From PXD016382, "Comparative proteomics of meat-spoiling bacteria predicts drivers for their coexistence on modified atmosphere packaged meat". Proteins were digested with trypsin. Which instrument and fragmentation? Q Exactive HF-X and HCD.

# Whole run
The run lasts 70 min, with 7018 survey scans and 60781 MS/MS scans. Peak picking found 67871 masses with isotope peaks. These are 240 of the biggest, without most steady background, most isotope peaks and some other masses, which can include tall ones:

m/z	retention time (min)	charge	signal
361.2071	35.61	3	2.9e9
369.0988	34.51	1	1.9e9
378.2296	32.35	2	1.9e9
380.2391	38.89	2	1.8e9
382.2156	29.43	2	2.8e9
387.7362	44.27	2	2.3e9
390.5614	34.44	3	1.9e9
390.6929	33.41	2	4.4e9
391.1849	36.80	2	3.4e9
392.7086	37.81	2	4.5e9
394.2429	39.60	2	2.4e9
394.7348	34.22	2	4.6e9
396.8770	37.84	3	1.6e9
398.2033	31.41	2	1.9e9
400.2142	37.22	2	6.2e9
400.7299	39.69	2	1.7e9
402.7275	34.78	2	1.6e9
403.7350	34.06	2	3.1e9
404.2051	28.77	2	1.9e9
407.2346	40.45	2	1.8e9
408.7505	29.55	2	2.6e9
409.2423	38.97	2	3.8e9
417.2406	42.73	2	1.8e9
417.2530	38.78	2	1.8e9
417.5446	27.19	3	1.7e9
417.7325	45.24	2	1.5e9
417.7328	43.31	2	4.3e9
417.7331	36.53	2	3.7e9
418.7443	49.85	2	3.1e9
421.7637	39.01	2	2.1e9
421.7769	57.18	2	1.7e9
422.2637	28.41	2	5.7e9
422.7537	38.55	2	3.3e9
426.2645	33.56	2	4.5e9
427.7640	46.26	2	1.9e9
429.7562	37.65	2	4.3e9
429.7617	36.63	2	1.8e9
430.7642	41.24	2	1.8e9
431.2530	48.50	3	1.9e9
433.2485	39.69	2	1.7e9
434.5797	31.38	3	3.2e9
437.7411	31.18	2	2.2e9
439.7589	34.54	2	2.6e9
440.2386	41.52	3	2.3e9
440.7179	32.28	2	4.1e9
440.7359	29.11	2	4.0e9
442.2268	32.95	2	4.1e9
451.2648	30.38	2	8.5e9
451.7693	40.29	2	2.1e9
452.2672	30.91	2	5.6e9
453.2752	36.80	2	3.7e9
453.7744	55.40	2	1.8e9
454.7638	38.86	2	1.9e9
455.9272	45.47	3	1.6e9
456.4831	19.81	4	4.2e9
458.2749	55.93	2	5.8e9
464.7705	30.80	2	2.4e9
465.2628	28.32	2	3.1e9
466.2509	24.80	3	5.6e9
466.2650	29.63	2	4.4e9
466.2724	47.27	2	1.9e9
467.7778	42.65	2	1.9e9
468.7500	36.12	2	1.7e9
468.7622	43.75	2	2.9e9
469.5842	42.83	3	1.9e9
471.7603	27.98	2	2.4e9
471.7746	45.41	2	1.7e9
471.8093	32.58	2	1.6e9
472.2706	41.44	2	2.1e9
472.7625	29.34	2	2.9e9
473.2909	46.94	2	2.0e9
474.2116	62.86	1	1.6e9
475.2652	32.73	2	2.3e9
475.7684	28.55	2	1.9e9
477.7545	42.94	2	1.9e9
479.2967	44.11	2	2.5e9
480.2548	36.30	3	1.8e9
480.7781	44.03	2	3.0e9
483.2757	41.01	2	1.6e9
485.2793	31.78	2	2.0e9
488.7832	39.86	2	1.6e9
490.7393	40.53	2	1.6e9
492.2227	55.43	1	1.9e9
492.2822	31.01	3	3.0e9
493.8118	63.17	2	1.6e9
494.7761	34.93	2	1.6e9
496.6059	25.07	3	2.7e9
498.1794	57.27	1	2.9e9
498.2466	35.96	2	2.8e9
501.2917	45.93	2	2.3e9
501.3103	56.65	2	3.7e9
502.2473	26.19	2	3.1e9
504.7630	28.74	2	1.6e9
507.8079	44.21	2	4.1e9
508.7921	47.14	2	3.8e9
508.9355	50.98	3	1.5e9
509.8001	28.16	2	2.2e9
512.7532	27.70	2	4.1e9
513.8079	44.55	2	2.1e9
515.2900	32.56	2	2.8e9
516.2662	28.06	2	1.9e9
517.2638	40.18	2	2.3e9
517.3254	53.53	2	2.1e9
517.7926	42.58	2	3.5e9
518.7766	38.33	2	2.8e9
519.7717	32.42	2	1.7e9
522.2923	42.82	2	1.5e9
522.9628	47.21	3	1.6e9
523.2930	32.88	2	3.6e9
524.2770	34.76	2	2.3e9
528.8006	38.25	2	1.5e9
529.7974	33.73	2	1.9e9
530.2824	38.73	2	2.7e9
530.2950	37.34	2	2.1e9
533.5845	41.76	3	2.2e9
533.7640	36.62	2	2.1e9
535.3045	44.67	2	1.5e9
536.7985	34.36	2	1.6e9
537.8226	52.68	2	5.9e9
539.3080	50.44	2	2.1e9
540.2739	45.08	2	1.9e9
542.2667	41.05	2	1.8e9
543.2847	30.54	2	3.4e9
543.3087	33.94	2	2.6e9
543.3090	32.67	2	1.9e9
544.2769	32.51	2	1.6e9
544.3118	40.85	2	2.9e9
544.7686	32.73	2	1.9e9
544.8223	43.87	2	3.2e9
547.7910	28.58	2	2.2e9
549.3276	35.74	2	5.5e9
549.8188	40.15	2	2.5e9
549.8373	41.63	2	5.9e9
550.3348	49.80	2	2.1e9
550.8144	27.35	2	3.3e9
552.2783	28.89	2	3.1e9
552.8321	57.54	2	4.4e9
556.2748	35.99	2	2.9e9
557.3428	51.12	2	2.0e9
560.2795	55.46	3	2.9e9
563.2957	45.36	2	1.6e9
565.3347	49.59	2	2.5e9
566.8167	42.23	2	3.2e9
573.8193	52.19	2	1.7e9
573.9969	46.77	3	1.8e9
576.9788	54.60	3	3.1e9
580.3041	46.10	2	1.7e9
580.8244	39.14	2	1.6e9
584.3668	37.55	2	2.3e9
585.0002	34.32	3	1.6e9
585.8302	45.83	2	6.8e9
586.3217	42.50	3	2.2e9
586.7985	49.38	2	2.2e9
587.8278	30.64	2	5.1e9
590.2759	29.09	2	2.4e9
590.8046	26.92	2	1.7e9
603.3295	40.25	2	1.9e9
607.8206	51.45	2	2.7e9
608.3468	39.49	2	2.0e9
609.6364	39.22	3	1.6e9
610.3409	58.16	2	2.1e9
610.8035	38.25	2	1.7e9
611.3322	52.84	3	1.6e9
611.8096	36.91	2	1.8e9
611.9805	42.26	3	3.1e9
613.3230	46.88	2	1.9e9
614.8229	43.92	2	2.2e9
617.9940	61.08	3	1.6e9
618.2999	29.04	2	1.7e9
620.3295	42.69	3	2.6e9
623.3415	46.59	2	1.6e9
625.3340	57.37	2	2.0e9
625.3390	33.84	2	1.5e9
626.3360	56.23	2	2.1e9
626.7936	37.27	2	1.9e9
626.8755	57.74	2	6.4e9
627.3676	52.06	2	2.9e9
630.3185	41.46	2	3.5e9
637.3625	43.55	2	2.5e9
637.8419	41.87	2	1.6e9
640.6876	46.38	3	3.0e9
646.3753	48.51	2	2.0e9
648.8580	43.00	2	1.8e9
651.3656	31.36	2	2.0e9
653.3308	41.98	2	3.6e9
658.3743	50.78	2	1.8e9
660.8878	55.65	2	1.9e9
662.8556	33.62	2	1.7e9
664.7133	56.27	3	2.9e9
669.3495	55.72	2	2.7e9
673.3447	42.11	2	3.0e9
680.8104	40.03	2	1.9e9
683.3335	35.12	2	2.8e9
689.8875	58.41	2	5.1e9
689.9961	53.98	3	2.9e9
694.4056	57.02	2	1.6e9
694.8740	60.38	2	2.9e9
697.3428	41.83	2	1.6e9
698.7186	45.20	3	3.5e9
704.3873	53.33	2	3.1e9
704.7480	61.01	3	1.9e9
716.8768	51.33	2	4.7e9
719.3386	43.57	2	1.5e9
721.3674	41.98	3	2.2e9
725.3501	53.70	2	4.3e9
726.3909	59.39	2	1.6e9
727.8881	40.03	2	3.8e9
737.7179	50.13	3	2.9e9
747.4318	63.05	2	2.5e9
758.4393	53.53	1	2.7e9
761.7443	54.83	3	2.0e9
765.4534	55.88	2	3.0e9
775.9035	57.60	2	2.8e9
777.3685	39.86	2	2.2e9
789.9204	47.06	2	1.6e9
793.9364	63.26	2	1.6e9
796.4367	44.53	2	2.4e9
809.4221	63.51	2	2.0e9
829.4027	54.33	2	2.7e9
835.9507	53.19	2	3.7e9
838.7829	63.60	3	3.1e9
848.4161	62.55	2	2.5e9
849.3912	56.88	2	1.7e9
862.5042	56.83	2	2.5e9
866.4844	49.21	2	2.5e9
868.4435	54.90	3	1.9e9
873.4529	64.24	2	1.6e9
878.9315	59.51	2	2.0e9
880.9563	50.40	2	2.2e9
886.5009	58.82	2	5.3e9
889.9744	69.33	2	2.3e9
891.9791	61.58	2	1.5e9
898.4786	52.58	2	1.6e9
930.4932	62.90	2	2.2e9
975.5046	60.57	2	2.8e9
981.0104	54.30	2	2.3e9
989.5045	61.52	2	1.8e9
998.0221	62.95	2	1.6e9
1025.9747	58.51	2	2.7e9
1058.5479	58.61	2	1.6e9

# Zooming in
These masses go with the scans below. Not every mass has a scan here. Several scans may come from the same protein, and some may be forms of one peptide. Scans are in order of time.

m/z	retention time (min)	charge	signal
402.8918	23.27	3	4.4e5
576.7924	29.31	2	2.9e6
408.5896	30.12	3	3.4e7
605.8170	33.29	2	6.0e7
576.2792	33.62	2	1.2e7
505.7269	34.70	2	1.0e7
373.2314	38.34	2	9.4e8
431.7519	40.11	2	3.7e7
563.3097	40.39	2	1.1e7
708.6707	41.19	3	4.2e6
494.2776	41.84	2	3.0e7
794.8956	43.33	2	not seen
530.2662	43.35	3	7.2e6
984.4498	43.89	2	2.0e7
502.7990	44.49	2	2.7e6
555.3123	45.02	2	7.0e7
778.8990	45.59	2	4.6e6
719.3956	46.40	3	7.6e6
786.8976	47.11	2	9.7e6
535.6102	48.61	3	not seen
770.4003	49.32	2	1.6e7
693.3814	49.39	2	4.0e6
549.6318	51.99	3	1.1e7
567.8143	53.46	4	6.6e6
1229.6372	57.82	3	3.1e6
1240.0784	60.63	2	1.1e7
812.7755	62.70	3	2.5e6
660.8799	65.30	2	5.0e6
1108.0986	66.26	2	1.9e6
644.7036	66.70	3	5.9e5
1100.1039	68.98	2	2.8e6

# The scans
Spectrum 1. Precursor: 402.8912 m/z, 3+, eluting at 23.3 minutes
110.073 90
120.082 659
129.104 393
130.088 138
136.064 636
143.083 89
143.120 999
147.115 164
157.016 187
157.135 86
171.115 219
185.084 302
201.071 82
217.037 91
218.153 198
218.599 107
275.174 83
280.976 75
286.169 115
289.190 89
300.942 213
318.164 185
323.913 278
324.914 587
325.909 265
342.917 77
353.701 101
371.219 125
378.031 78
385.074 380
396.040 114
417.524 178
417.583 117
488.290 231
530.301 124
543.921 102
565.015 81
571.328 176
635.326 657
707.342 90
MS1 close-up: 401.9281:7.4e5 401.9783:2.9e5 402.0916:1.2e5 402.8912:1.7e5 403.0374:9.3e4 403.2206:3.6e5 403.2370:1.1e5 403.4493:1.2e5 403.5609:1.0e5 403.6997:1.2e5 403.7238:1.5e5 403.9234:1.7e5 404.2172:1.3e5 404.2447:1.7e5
Fragment matches: none
Candidate peptides: no confident match

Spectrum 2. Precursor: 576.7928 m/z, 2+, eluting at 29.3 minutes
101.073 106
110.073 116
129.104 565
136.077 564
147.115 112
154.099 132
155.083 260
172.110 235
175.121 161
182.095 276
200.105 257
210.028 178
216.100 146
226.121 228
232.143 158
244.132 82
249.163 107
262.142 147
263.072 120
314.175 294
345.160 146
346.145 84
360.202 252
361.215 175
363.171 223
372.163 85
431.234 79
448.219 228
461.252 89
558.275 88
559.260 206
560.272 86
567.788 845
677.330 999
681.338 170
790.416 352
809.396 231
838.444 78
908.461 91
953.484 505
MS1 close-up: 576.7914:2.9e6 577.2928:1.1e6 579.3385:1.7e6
Fragment matches:
175.121  y1 +R
232.143  y2 +G
448.219  y4 +SE
677.330  y6 +TQ
790.416  y7 +I
953.484  y8 +Y
200.105  b2 +QA
363.171  b3 +Y
558.275  y5-H2O
559.260  y5-NH3
182.095  b2-H2O
345.160  b3-H2O
346.145  b3-NH3
101.073  a1
172.110  a2
567.788  prec-H2O^2
216.100  internal QS
136.077  immonium Y
Candidate peptides:
1) QAYITQSEGR	confident, 99%
Protein: Ribonuclease M5 (rnmV, A0AB35G1U2)

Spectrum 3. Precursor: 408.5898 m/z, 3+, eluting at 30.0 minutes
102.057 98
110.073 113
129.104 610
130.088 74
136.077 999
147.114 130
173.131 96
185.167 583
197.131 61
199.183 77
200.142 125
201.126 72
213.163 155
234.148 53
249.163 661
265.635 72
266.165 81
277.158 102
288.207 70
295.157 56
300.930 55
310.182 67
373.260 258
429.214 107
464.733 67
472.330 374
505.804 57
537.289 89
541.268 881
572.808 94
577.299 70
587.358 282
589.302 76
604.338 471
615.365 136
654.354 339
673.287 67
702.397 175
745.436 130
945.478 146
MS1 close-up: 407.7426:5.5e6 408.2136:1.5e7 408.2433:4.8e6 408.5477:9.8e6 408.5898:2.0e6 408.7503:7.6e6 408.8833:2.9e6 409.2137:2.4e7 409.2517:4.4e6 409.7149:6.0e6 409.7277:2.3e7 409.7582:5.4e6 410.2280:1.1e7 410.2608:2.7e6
Fragment matches:
147.114  y1 +K
745.436  y7
505.804  y9^2 +HK
213.163  b2 +LV
129.104  y1-H2O
130.088  y1-NH3
185.167  a2
110.073  immonium H
Candidate peptides:
1) LVHKPTGIMVK isolated at M+1	tentative, 45%
2) another sequence or form	tentative, 55%
Protein: Peptide chain release factor 1 (prfA, A0AB35G212), if the peptide is right

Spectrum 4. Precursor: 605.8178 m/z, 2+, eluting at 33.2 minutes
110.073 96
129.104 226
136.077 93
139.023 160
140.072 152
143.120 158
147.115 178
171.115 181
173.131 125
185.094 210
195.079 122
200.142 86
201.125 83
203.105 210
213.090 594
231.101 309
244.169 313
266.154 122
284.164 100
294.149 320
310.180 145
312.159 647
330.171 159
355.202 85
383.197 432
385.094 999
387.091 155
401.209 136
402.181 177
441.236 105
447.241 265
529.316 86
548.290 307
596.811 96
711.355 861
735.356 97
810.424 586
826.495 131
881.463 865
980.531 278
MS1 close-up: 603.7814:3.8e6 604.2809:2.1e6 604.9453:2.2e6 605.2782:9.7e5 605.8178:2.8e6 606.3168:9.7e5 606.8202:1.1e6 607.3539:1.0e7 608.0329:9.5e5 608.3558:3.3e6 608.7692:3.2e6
Fragment matches:
147.115  y1 +K
310.180  y2 +Y
447.241  y3 +H
548.290  y4 +T
711.355  y5 +Y
810.424  y6 +V
881.463  y7 +A
441.236  y7^2
980.531  y8 +V
231.101  b2 +ET
330.171  b3 +V
401.209  b4 +A
129.104  y1-H2O
213.090  b2-H2O
312.159  b3-H2O
383.197  b4-H2O
203.105  a2
596.811  prec-H2O^2
143.120  internal VA-CO
171.115  internal VA
173.131  internal TV-CO
201.125  internal TV
402.181  internal YTH
110.073  immonium H
136.077  immonium Y
Candidate peptides:
1) ETVAVYTHYK	confident, 99%
Protein: Peptide chain release factor 1 (prfA, A0AB35G212)

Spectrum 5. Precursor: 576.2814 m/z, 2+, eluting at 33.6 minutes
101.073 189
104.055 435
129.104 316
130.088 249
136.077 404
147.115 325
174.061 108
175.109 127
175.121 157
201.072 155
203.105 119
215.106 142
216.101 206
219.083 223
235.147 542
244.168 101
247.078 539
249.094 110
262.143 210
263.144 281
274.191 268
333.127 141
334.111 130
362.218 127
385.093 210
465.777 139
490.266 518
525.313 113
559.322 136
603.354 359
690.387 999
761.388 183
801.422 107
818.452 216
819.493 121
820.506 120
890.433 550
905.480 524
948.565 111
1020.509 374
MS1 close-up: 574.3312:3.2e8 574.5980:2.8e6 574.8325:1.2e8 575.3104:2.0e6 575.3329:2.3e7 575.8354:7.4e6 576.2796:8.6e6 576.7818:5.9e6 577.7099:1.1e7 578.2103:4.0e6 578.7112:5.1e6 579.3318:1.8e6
Fragment matches: none
Candidate peptides: no reliable match

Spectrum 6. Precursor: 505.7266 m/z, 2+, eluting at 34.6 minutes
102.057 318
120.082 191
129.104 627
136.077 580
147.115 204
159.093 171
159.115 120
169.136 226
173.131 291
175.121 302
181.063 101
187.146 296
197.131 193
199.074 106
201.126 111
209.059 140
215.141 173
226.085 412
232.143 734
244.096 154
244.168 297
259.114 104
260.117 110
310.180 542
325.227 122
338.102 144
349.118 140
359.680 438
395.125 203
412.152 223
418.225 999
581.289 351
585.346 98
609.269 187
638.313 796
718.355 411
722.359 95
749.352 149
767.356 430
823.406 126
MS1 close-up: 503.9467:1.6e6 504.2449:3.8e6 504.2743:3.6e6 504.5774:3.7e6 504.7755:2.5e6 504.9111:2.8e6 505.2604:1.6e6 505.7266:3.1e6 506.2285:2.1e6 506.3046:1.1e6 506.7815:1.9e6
Fragment matches:
175.121  y1 +R
232.143  y2 +G
418.225  y3 +W
581.289  y4 +Y
638.313  y5 +G
767.356  y6 +E
244.096  b2 +EN
749.352  y6-H2O
226.085  b2-H2O
412.152  b4-H2O
102.057  a1
136.077  immonium Y
159.093  immonium W
Candidate peptides:
1) ENEGYWGR	confident, 99%
Protein: Galactose-1-phosphate uridylyltransferase (galT, A0ABS7V252)

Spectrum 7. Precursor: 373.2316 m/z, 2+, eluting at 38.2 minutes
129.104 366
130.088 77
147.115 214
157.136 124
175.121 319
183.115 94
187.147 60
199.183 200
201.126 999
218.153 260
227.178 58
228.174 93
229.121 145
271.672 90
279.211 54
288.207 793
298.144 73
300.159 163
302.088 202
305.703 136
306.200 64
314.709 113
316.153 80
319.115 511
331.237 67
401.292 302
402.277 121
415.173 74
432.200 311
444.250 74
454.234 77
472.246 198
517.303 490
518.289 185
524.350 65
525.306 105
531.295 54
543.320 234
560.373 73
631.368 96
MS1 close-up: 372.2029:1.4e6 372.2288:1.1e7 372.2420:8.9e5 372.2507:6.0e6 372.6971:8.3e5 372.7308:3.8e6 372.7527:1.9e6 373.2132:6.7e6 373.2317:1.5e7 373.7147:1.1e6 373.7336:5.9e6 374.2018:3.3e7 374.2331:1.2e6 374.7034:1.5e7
Fragment matches: none
Candidate peptides: unknown

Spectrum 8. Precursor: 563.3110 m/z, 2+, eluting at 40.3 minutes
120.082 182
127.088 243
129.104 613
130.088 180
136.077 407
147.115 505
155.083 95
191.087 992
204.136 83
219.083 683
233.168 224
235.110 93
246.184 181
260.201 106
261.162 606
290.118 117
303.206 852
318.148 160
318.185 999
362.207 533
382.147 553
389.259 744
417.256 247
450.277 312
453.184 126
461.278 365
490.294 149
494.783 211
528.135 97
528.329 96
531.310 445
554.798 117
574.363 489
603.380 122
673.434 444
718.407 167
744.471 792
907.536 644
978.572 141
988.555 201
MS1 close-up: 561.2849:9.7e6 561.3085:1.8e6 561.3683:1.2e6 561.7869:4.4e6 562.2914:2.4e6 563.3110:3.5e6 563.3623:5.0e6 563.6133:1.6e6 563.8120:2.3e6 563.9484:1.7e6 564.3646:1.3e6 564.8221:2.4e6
Fragment matches:
147.115  y1 +K
204.136  y2 +G
261.162  y3 +G
362.207  y4 +T
461.278  y5 +V
574.363  y6 +I
673.434  y7 +V
744.471  y8 +A
907.536  y9 +Y
978.572  y10 +A
219.083  b2 +M(+15.99)A
382.147  b3 +Y
453.184  b4 +A
129.104  y1-H2O
130.088  y1-NH3
155.083  b2-CH4SO
318.148  b3-CH4SO
191.087  a2
531.310  prec-CH4SO^2
554.798  prec-NH3^2
235.110  internal AY
136.077  immonium Y
Candidate peptides:
1) M(+15.99)AYAVIVTGGK	confident, 99%
Protein: Large ribosomal subunit protein bL21 (rplU, A0AB35FWM7)

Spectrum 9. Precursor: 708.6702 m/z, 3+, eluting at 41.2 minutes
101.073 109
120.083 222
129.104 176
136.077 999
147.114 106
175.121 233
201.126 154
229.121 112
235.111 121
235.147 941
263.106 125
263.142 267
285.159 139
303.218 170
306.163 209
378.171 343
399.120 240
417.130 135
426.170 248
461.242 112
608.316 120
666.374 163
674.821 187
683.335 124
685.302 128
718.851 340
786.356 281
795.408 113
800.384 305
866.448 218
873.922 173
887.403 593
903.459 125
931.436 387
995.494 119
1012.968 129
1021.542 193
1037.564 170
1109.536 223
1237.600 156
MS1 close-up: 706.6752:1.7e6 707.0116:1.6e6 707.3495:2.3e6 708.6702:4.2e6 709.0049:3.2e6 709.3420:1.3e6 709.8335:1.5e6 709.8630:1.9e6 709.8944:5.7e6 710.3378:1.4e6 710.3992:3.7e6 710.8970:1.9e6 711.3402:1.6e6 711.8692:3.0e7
Fragment matches:
175.121  y1 +R
303.218  y2 +K
666.374  y5 +YAE
795.408  y6 +E
866.448  y7 +A
995.494  y8 +E
1109.536  y9 +N
1237.600  y10 +Q
683.335  y11^2 +Q
718.851  y12^2 +A
800.384  y13^2 +Y
873.922  y14^2 +F
931.436  y15^2 +D
1012.968  y16^2 +Y
263.142  b2 +VY
378.171  b3 +D
887.403  b7
674.821  y11-NH3^2
235.147  a2
235.111  internal YA
263.106  internal DF
426.170  internal YDF
101.073  immonium Q
120.083  immonium F
136.077  immonium Y
Candidate peptides:
1) VYDFYAQQNEAEYAEKR	confident, 99%
Protein: Peptide chain release factor 1 (prfA, A0AB35G212)

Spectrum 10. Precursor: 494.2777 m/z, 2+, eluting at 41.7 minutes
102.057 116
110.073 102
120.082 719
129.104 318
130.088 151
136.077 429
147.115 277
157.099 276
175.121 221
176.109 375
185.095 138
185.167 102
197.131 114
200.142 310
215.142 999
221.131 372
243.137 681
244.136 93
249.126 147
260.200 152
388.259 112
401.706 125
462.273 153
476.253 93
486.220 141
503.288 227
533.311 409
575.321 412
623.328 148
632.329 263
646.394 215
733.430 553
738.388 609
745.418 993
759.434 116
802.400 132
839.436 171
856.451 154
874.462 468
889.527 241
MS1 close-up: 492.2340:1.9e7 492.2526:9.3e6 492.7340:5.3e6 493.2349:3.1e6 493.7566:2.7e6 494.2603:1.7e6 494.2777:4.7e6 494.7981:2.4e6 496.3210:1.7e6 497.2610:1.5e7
Fragment matches:
147.115  y1 +K
260.200  y2 +L
388.259  y3 +Q
503.288  y4 +D
632.329  y5 +E
745.418  y6 +L
874.462  y7 +E
243.137  b2 +IE
129.104  y1-H2O
130.088  y1-NH3
856.451  y7-H2O
215.142  a2
102.057  immonium E
Candidate peptides:
1) IELEDQLK	confident, 99%
Protein: Peptide chain release factor 1 (prfA, A0AB35G212)
Probable second peptide in the scan: VGVSLATVSR (2+), giving b2 157.099, y1 175.121, y4 462.273, y5 533.311, y6 646.394, y7 733.430

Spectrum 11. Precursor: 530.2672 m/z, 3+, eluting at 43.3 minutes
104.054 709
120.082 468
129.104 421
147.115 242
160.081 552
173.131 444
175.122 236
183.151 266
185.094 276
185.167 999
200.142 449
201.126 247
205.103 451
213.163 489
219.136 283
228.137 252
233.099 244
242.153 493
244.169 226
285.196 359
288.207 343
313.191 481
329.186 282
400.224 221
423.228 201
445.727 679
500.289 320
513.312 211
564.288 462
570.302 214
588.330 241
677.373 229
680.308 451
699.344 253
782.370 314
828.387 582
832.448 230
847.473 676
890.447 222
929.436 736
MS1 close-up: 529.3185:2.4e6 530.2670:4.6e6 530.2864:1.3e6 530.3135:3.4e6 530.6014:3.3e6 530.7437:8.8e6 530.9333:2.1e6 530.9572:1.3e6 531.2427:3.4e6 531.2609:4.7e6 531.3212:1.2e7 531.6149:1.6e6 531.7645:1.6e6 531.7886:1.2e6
Fragment matches:
175.122  y1 +R
288.207  y2 +I
564.288  y4 +M(+15.99)E
677.373  y5 +I
400.224  y3-NH3
185.094  a2
104.054  immonium M
Candidate peptides:
1) DPNDDKNIIM(+15.99)EIR	fairly confident, 90%
Protein: Peptide chain release factor 1 (prfA, A0AB35G212)

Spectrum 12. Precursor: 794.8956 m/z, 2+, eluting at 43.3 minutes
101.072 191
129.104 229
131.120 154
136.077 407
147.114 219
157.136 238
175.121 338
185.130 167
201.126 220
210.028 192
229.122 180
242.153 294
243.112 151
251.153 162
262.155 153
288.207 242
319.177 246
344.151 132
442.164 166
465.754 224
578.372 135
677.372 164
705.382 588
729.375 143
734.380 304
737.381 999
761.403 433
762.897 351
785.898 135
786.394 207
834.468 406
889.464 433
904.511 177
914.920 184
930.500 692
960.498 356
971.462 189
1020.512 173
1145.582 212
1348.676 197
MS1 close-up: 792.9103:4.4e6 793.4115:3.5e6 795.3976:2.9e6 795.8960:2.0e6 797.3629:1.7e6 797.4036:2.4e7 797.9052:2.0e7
The same neutral mass as scan 11, in a different charge state and at about the same time. The peaks in common include that scan's y1, y2 and y5.
Fragment matches:
175.121  y1 +R
288.207  y2 +I
677.372  y5 +IM(+15.99)E
904.511  y7 +NI
737.381  y12^2
442.164  b4
705.382  y12-CH4SO^2
762.897  prec-CH4SO^2
785.898  prec-H2O^2
786.394  prec-H2O^2 13C
Candidate peptides:
1) DPNDDKNIIM(+15.99)EIR	fairly confident, 90%
Protein: Peptide chain release factor 1 (prfA, A0AB35G212)

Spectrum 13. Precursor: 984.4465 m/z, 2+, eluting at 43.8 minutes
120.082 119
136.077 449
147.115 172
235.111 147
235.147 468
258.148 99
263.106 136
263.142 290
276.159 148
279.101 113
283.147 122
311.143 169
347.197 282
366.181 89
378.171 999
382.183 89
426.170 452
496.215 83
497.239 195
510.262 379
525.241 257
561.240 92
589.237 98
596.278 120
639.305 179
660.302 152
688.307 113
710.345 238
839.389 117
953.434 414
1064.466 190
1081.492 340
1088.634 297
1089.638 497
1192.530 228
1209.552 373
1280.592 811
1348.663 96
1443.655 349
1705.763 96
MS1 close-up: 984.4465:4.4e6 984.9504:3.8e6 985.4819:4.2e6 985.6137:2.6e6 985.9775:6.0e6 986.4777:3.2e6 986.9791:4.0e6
Relative to scan 9, this peptide measures about 156.11 Da lighter. The peaks in common include that scan's b2 and b3. Moved by the same mass: that scan's y5 to 510.262 (y4 here), y6 to 639.305 (y5 here), y7 to 710.345 (y6 here), y8 to 839.389 (y7 here), y9 to 953.434 (y8 here).
Fragment matches:
147.115  y1 +K
276.159  y2 +E
347.197  y3 +A
510.262  y4 +Y
639.305  y5 +E
710.345  y6 +A
839.389  y7 +E
953.434  y8 +N
1081.492  y9 +Q
1209.552  y10 +Q
1280.592  y11 +A
1443.655  y12 +Y
1705.763  y14 +DF
263.142  b2 +VY
378.171  b3 +D
525.241  b4 +F
688.307  b5 +Y
258.148  y2-H2O
1064.466  y9-NH3
1192.530  y10-NH3
596.278  y10-H2O^2
235.147  a2
235.111  internal YA
263.106  internal DF
279.101  internal YD
283.147  internal FY-CO
311.143  internal FY
382.183  internal FYA
426.170  internal YDF
589.237  internal YDFY
120.082  immonium F
136.077  immonium Y
Candidate peptides:
1) VYDFYAQQNEAEYAEK	confident, 99%
Protein: Peptide chain release factor 1 (prfA, A0AB35G212)

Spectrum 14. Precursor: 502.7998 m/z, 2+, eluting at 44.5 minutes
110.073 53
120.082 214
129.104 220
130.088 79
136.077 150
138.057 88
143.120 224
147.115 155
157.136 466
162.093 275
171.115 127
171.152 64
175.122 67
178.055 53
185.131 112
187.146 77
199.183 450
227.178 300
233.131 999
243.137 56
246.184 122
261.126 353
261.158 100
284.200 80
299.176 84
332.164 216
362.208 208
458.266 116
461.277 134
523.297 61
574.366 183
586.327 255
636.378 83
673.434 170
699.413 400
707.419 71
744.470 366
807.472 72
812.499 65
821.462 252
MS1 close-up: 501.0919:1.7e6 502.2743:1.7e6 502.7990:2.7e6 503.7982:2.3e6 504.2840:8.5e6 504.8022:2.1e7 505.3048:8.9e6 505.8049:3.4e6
Relative to scan 8, the neutral mass is about 121.02 Da lighter. Shared peaks include scan 8's y1, y3, y4, y5, y6, y7 and y8. Shifted by that mass: that scan's b3 to 261.126 (b2 here), b4 to 332.164 (b3 here).
Fragment matches:
147.115  y1 +K
261.158  y3 +GG
362.208  y4 +T
461.277  y5 +V
574.366  y6 +I
673.434  y7 +V
744.470  y8 +A
261.126  b2 +(+26.02)-AY
332.164  b3 +A
129.104  y1-H2O
130.088  y1-NH3
233.131  a2
143.120  internal AV-CO
171.115  internal AV
284.200  internal AVI
136.077  immonium Y
Candidate peptides:
1) (+26.02)-AYAVIVTGGK	leaning, 75%
2) another sequence or form	doubtful, 25%
Protein: Large ribosomal subunit protein bL21 (rplU, A0AB35FWM7), if the peptide is right

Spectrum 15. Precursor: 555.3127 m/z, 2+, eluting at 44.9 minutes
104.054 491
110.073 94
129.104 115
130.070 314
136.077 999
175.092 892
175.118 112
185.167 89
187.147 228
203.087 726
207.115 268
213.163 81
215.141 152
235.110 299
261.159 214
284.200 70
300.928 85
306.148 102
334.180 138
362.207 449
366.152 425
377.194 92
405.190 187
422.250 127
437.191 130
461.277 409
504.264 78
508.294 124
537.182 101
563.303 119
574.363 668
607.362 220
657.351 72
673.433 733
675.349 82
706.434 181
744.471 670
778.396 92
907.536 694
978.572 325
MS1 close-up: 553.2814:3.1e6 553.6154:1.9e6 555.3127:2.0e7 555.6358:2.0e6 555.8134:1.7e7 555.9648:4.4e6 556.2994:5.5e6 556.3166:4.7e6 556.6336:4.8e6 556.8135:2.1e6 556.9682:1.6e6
Relative to scan 8, this peptide measures about 16.00 Da lighter. The peaks in common include scan 8's y3, y4, y5, y6, y7, y8, y9 and y10. Moved by the same mass: scan 8's b2 to 203.087, b3 to 366.152, b4 to 437.191.
Fragment matches:
261.159  y3 +GGK
362.207  y4 +T
461.277  y5 +V
574.363  y6 +I
673.433  y7 +V
744.471  y8 +A
907.536  y9 +Y
978.572  y10 +A
203.087  b2 +MA
366.152  b3 +Y
437.191  b4 +A
129.104  y1-H2O
175.092  a2
185.167  internal VI-CO
207.115  internal AY-CO
213.163  internal VI
235.110  internal AY
284.200  internal AVI
306.148  internal AYA
334.180  internal YAV
104.054  immonium M
136.077  immonium Y
Candidate peptides:
1) MAYAVIVTGGK	confident, 99%
Protein: Large ribosomal subunit protein bL21 (rplU, A0AB35FWM7)

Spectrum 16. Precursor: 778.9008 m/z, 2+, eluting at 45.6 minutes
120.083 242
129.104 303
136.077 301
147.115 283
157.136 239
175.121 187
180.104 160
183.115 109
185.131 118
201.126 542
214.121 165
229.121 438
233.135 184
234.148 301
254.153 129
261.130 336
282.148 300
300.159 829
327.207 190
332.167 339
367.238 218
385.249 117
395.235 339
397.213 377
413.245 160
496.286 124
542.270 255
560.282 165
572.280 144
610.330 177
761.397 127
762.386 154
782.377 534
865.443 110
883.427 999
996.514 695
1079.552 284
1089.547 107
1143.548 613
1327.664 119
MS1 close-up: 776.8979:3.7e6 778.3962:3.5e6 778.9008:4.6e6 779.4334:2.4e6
Fragment matches:
147.115  y1 +K
234.148  y2 +S
397.213  y3 +Y
496.286  y4 +V
610.330  y5 +N
782.377  y7 +GD
883.427  y8 +T
996.514  y9 +I
1143.548  y10 +M(+15.99)
572.280  y10^2
1327.664  y12 +AI
229.121  b2 +EV
300.159  b3 +A
413.245  b4 +I
560.282  b5 +M(+15.99)
129.104  y1-H2O
1079.552  y10-CH4SO
282.148  b3-H2O
395.235  b4-H2O
542.270  b5-H2O
201.126  a2
385.249  a4
157.136  internal AI-CO
185.131  internal AI
214.121  internal NV
233.135  internal IM(+15.99)-CO
261.130  internal IM(+15.99)
332.167  internal AIM(+15.99)
136.077  immonium Y
Candidate peptides:
1) EVAIM(+15.99)ITGDNVYSK isolated at M+1	confident, 99%
Protein: Peptide chain release factor 1 (prfA, A0AB35G212)

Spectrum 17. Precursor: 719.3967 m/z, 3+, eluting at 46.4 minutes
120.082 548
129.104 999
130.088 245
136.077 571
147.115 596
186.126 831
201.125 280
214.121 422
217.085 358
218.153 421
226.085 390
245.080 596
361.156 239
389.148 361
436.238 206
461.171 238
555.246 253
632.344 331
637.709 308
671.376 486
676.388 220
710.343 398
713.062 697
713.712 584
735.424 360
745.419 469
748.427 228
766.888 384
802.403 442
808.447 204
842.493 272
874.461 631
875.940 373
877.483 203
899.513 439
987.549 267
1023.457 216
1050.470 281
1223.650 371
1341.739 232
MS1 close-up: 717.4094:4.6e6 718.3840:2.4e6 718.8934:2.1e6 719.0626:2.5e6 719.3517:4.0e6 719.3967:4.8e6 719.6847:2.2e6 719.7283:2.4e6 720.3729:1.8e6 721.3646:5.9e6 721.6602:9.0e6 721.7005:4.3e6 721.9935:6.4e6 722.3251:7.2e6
Fragment matches:
147.115  y1 +K
745.419  y6
874.461  y7 +E
987.549  y8 +I
1341.739  y11 +PEK
671.376  y11^2
735.424  y12^2 +K
842.493  y14^2 +TL
899.513  y15^2 +N
637.709  y16^3 +L
245.080  b2 +ED
129.104  y1-H2O
130.088  y1-NH3
555.246  b5-H2O
217.085  a2
713.062  prec-H2O^3
Candidate peptides:
1) EDLNTLKPEKIELEDQLK isolated at M+1	confident, 99%
Protein: Peptide chain release factor 1 (prfA, A0AB35G212)

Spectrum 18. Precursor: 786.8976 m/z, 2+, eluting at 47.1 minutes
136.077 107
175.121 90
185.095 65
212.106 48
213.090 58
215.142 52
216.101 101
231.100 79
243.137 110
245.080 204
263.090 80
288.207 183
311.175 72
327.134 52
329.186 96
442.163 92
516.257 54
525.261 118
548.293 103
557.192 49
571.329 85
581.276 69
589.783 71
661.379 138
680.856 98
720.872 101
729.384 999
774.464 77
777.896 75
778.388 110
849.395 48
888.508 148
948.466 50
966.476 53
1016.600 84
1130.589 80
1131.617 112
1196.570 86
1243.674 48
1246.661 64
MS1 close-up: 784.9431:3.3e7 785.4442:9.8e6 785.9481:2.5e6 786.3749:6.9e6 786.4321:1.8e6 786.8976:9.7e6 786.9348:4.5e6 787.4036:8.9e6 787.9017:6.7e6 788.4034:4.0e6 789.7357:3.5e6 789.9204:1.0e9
Relative to scan 12, the neutral mass is about 16.00 Da lighter. Recurring here: that scan's b4, y1 and y2. Moved by the same mass, divided by the ion's charge: scan 12's y5 to 661.379, y7 to 888.508, y12^2 to 729.384.
Fragment matches:
175.121  y1 +R
288.207  y2 +I
548.293  y4 +ME
661.379  y5 +I
774.464  y6 +I
888.508  y7 +N
1016.600  y8 +K
1246.661  y10 +DD
680.856  y11^2 +N
729.384  y12^2 +P
213.090  b2 +DP
327.134  b3 +N
442.163  b4 +D
557.192  b5 +D
720.872  y12-NH3^2
185.095  a2
777.896  prec-H2O^2
778.388  prec-NH3^2
212.106  internal PN
215.142  internal EI-CO
243.137  internal EI
Candidate peptides:
1) DPNDDKNIIMEIR	confident, 99%
Protein: Peptide chain release factor 1 (prfA, A0AB35G212)

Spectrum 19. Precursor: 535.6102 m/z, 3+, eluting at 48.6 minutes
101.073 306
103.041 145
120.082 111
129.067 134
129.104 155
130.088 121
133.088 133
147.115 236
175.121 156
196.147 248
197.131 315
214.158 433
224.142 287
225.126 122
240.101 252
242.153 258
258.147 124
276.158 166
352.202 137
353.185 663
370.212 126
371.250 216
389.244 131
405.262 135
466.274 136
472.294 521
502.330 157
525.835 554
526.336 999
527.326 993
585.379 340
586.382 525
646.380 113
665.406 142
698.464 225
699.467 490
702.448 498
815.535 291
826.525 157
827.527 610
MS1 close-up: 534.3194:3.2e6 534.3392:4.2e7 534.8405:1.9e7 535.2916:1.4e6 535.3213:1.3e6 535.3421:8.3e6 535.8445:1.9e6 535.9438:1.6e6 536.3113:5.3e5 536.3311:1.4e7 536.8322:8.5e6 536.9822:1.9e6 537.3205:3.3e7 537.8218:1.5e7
Fragment matches:
147.115  y1 +K
129.104  y1-H2O
130.088  y1-NH3
Candidate peptides:
1) IWHVYDDESLSIK	tentative, 60%
2) another sequence or form	tentative, 40%
Protein: Galactose-1-phosphate uridylyltransferase (galT, A0ABS7V252), if the peptide is right

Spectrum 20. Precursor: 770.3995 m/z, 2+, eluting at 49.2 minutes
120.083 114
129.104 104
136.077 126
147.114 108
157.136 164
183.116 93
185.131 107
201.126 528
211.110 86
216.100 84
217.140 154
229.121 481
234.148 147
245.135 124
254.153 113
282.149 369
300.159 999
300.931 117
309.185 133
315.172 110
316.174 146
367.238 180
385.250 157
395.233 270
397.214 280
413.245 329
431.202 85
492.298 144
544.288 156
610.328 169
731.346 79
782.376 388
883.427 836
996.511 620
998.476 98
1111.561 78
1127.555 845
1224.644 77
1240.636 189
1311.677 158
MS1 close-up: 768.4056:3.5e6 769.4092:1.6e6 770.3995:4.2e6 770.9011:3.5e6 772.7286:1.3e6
Fragment matches:
147.114  y1 +K
234.148  y2 +S
397.214  y3 +Y
610.328  y5 +NV
782.376  y7 +GD
883.427  y8 +T
996.511  y9 +I
1127.555  y10 +M
1240.636  y11 +I
1311.677  y12 +A
229.121  b2 +EV
300.159  b3 +A
413.245  b4 +I
544.288  b5 +M
129.104  y1-H2O
211.110  b2-H2O
282.149  b3-H2O
395.233  b4-H2O
201.126  a2
385.250  a4
157.136  internal AI-CO
185.131  internal AI
217.140  internal IM-CO
245.135  internal IM
316.174  internal AIM
136.077  immonium Y
Candidate peptides:
1) EVAIMITGDNVYSK	confident, 99%
Protein: Peptide chain release factor 1 (prfA, A0AB35G212)

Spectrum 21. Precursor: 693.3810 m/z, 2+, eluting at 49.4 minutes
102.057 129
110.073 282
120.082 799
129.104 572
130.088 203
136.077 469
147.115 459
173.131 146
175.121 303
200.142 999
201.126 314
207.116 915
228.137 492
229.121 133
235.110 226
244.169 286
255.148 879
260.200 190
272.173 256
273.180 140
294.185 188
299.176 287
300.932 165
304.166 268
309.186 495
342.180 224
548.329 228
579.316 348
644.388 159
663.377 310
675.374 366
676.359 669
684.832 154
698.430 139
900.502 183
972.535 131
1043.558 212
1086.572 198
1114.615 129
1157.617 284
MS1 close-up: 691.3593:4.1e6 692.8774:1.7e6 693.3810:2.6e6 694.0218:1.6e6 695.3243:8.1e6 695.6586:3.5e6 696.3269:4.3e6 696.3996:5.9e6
Fragment matches:
147.115  y1 +K
294.185  y2 +F
698.430  y5 +KYI
900.502  y7 +SD
1086.572  y8 +W
1157.617  y9 +A
579.316  y9^2
228.137  b2 +NI
299.176  b3 +A
129.104  y1-H2O
130.088  y1-NH3
200.142  a2
120.082  immonium F
136.077  immonium Y
Candidate peptides:
1) NIAWSDKYIFK isolated at M+1	confident, 99%
Protein: Sugar specific permease (KIJ07_01130, A0ABS7V0Z0)

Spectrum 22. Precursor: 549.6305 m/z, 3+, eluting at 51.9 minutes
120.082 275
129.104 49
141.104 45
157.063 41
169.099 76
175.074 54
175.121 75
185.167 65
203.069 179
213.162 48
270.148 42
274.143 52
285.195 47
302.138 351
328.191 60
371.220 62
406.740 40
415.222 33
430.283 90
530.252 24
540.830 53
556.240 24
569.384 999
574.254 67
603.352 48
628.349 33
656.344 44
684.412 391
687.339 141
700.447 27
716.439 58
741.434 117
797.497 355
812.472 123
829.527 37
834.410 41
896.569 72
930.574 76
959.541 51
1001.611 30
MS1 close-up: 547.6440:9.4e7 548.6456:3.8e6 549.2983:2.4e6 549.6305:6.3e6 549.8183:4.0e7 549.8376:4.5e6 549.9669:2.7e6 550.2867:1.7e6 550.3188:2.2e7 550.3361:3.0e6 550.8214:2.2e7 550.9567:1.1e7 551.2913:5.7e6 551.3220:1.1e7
Fragment matches: none
Candidate peptides: no reliable match

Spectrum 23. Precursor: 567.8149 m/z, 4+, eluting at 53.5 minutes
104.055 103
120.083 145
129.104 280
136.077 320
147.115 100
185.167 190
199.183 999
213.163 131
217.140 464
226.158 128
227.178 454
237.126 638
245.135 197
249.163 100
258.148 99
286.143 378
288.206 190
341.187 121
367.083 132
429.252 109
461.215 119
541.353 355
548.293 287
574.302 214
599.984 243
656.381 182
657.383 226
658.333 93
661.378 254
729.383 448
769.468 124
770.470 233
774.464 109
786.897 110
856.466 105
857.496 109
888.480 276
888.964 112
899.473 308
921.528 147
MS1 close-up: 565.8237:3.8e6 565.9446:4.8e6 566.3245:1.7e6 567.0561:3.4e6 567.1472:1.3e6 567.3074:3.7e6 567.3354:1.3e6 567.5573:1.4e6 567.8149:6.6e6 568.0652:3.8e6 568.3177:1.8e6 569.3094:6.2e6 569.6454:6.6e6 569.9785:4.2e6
Compared with scan 18, the neutral mass is about 695.45 Da heavier. The peaks in common include that scan's y2, y4, y5, y6 and y12^2.
Fragment matches:
288.206  y2 +IR
548.293  y4 +ME
661.378  y5 +I
774.464  y6 +I
729.383  y12^2
786.897  y13^2 +D
899.473  y15^2 +PK
599.984  y15^3
227.178  b2 +IL
199.183  a2
217.140  internal LM-CO
226.158  internal PK
245.135  internal LM
341.187  internal PKD
104.055  immonium M
Candidate peptides:
1) ILMLPKDPNDDKNIIMEIR	confident, 99%
Protein: Peptide chain release factor 1 (prfA, A0AB35G212)

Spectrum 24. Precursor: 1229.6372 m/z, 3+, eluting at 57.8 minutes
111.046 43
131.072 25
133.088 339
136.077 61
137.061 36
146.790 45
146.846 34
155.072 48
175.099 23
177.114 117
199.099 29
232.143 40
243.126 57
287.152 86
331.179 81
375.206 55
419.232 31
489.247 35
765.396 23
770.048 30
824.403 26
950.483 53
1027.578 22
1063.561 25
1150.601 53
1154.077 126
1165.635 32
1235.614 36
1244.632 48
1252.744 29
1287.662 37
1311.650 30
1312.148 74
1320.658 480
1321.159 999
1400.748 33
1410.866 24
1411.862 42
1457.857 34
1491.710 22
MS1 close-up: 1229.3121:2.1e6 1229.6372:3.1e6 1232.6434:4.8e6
Fragment matches: none
Candidate peptides: none found

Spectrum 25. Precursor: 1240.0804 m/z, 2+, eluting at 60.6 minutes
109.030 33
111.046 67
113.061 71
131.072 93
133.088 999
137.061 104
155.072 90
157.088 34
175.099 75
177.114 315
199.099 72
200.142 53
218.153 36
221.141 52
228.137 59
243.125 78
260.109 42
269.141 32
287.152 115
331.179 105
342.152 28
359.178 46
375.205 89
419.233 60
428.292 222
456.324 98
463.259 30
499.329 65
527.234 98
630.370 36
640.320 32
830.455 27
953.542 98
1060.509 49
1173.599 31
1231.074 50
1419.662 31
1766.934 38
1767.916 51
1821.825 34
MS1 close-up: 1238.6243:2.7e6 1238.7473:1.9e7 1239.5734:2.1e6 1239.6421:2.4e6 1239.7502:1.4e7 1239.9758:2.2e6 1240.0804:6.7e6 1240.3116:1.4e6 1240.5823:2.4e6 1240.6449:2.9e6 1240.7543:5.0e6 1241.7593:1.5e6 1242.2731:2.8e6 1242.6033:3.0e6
Fragment matches:
218.153  y2 +AK
428.292  y4 +PL
499.329  y5 +A
630.370  y6 +M
830.455  y8 +AE
1060.509  y10 +DD
1173.599  y11 +L
1419.662  y13 +DM
1821.825  y17
228.137  b2 +QV
359.178  b3 +M
342.152  b3-NH3
527.234  b5-NH3
640.320  b6-NH3
200.142  a2
1231.074  prec-NH3^2
Candidate peptides:
1) QVMQGISDAEDMLDDAEMAPLAK isolated at M+1	fairly confident, 90%
Protein: Peptide chain release factor 1 (prfA, A0AB35G212)

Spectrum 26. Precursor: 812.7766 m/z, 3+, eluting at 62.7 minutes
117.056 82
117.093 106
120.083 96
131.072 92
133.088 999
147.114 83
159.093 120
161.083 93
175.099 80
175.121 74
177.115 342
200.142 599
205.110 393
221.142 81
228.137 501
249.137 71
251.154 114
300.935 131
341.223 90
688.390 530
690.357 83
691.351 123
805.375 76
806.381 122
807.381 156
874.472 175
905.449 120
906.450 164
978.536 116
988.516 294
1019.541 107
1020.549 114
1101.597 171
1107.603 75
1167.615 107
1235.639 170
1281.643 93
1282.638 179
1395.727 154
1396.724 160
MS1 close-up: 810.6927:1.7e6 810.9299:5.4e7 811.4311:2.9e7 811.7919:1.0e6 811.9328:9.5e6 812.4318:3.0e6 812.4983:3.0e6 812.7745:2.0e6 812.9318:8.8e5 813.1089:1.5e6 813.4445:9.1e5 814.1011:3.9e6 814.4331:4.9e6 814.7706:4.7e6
Fragment matches:
175.121  y1 +R
688.390  y6
874.472  y7 +W
988.516  y8 +N
1101.597  y9 +L
251.154  b2 +IH
978.536  b9
1235.639  b12 +EAG
228.137  internal AGV
341.223  internal AGVL
159.093  immonium W
Candidate peptides:
1) IHIADVTLDEAGVLNWPMTAIR isolated at M+1	fairly confident, 90%
Protein: Galactose-1-phosphate uridylyltransferase (galT, A0ABS7V252)

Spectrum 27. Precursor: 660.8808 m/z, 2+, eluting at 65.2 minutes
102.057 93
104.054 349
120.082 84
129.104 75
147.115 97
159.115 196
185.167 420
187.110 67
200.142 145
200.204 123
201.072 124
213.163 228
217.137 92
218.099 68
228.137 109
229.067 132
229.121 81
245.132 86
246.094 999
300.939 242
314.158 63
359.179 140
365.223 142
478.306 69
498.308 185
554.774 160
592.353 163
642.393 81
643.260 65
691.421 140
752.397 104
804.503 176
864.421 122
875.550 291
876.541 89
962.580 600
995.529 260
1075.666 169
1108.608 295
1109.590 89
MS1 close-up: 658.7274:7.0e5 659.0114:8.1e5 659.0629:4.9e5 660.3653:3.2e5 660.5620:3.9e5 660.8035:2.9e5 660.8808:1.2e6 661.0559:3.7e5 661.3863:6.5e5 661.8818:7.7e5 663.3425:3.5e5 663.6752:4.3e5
Fragment matches:
147.115  y1 +K
365.223  y3 +FA
478.306  y4 +I
592.353  y5 +N
691.421  y6 +V
804.503  y7 +L
875.550  y8 +A
962.580  y9 +S
1075.666  y10 +I
246.094  b2 +MN
359.179  b3 +I
129.104  y1-H2O
200.142  y2-H2O
229.067  b2-NH3
218.099  a2
185.167  internal LV-CO
213.163  internal LV
228.137  internal NI
104.054  immonium M
120.082  immonium F
Candidate peptides:
1) MNISALVNIFAK	confident, 99%
Protein: Galactose-1-phosphate uridylyltransferase (galT, A0ABS7V252)

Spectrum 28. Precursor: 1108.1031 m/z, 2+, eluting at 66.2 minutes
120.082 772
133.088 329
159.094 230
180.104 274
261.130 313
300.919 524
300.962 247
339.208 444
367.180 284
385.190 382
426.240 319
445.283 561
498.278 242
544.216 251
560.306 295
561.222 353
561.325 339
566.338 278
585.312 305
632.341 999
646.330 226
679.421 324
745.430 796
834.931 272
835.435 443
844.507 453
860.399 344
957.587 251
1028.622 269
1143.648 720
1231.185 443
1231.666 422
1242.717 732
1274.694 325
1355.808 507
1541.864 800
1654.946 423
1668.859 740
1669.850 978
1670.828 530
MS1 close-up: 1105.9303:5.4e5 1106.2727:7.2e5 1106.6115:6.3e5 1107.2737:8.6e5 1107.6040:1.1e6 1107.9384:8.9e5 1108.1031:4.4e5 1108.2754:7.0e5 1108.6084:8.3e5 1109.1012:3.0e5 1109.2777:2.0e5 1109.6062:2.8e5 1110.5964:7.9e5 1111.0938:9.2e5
Fragment matches:
632.341  y6
745.430  y7 +I
844.507  y8 +V
957.587  y9 +L
1028.622  y10 +A
1143.648  y11 +D
1242.717  y12 +V
1355.808  y13 +I
1541.864  y15 +GE
1654.946  y16 +L
261.130  b2 +IM(+15.99)
860.399  b8
544.216  b5-NH3
Candidate peptides:
1) IM(+15.99)NGELGEIVDALVIANQTAK	confident, 99%
Protein: Peptide chain release factor 1 (prfA, A0AB35G212)

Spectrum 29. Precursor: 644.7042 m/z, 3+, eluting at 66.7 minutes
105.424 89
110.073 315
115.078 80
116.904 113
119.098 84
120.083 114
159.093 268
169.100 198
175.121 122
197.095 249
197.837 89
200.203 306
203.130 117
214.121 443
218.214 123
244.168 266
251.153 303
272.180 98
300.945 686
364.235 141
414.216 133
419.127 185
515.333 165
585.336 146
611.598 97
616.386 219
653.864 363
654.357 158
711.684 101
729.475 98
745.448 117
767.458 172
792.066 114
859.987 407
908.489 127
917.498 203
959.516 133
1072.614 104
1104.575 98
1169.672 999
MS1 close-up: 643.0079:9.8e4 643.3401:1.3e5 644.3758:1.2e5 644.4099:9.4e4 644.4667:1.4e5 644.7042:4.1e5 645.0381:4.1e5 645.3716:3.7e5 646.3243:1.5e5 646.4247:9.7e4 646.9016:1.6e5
Fragment matches:
175.121  y1 +R
515.333  y4 +NIL
616.386  y5 +T
729.475  y6 +L
959.516  y8 +DD
1072.614  y9 +L
1169.672  y10 +P
585.336  y10^2
653.864  y11^2 +H
859.987  y14^2 +WIL
214.121  b2 +VN
908.489  y15-NH3^2
197.095  b2-NH3
251.153  internal LH
364.235  internal ILH
414.216  internal NWI
110.073  immonium H
159.093  immonium W
Candidate peptides:
1) VNWILHPLDDLTNILR	confident, 99%
Protein: Sugar specific permease (KIJ07_01130, A0ABS7V0Z0)

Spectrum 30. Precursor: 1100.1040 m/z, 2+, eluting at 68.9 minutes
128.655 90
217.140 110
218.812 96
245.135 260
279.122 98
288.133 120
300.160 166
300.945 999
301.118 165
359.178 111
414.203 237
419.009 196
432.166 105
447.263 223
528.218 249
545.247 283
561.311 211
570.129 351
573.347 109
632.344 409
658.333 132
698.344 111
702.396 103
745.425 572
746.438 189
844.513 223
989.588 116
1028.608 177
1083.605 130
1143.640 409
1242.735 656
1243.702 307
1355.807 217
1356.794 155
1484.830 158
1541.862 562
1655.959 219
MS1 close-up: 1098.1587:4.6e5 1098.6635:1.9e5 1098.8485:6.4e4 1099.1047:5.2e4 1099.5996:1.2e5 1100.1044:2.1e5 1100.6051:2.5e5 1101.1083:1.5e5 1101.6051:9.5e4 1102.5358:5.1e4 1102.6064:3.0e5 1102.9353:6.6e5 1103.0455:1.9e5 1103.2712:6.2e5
Compared with scan 28, the neutral mass is about 16.00 Da lighter. The peaks in common include scan 28's y6, y7, y8, y10, y11, y12, y13 and y15. Moved by the same mass: that scan's b2 to 245.135.
Fragment matches:
447.263  y4
561.311  y5 +N
632.344  y6 +A
745.425  y7 +I
844.513  y8 +V
1028.608  y10 +AL
1143.640  y11 +D
1242.735  y12 +V
1355.807  y13 +I
1484.830  y14 +E
1541.862  y15 +G
245.135  b2 +IM
359.178  b3 +N
545.247  b5 +GE
658.333  b6 +L
528.218  b5-NH3
217.140  a2
300.160  internal GEL
301.118  internal NGE
414.203  internal NGEL
Candidate peptides:
1) IMNGELGEIVDALVIANQTAK	confident, 99%
Protein: Peptide chain release factor 1 (prfA, A0AB35G212)

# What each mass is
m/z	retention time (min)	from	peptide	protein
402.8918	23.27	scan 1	unknown	-
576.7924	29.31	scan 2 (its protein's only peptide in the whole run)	QAYITQSEGR	rnmV (rests on one peptide)
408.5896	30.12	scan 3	LVHKPTGIMVK isolated at M+1 (only a guess)	prfA, if the peptide is right
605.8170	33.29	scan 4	ETVAVYTHYK	prfA
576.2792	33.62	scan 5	unknown	-
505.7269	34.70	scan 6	ENEGYWGR	galT
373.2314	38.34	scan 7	unknown	-
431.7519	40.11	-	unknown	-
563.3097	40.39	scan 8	M(+15.99)AYAVIVTGGK	rplU
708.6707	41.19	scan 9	VYDFYAQQNEAEYAEKR	prfA
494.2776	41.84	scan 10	IELEDQLK	prfA
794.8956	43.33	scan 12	DPNDDKNIIM(+15.99)EIR	prfA
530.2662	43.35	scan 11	DPNDDKNIIM(+15.99)EIR	prfA
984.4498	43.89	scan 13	VYDFYAQQNEAEYAEK	prfA
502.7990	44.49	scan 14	(+26.02)-AYAVIVTGGK (uncertain)	rplU, if the peptide is right
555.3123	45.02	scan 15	MAYAVIVTGGK	rplU
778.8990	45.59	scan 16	EVAIM(+15.99)ITGDNVYSK isolated at M+1	prfA
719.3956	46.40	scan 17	EDLNTLKPEKIELEDQLK isolated at M+1	prfA
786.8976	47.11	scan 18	DPNDDKNIIMEIR	prfA
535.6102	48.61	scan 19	IWHVYDDESLSIK (uncertain)	galT, if the peptide is right
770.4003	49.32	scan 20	EVAIMITGDNVYSK	prfA
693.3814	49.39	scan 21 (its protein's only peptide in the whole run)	NIAWSDKYIFK isolated at M+1	Sugar specific permease (A0ABS7V0Z0) (rests on one peptide)
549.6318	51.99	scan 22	unknown	-
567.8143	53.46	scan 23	ILMLPKDPNDDKNIIMEIR	prfA
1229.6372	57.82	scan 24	unknown	-
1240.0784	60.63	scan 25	QVMQGISDAEDMLDDAEMAPLAK isolated at M+1	prfA
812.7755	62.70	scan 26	IHIADVTLDEAGVLNWPMTAIR isolated at M+1	galT
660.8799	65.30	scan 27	MNISALVNIFAK	galT
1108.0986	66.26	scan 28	IM(+15.99)NGELGEIVDALVIANQTAK	prfA
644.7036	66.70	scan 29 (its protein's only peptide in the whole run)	VNWILHPLDDLTNILR	Sugar specific permease (A0ABS7V0Z0) (rests on one peptide)
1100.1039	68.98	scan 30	IMNGELGEIVDALVIANQTAK	prfA

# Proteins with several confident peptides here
- Scans 4, 9, 10, 11, 12, 13, 16, 17, 18, 20, 23, 25, 28 and 30: 10 peptides of Peptide chain release factor 1 (prfA, A0AB35G212). These scans cover residues 46-115, 160-173, 276-292 and 330-350 of its 357 residues. Scan 3 may belong here too.
- Scans 6, 26 and 27: 3 peptides of Galactose-1-phosphate uridylyltransferase (galT, A0ABS7V252). These scans cover residues 1-12, 186-193 and 297-318 of its 501 residues. Scan 19 may belong here too.
- Scans 21 and 29: 2 peptides of Sugar specific permease (KIJ07_01130, A0ABS7V0Z0). These scans cover residues 141-156 and 206-216 of its 226 residues.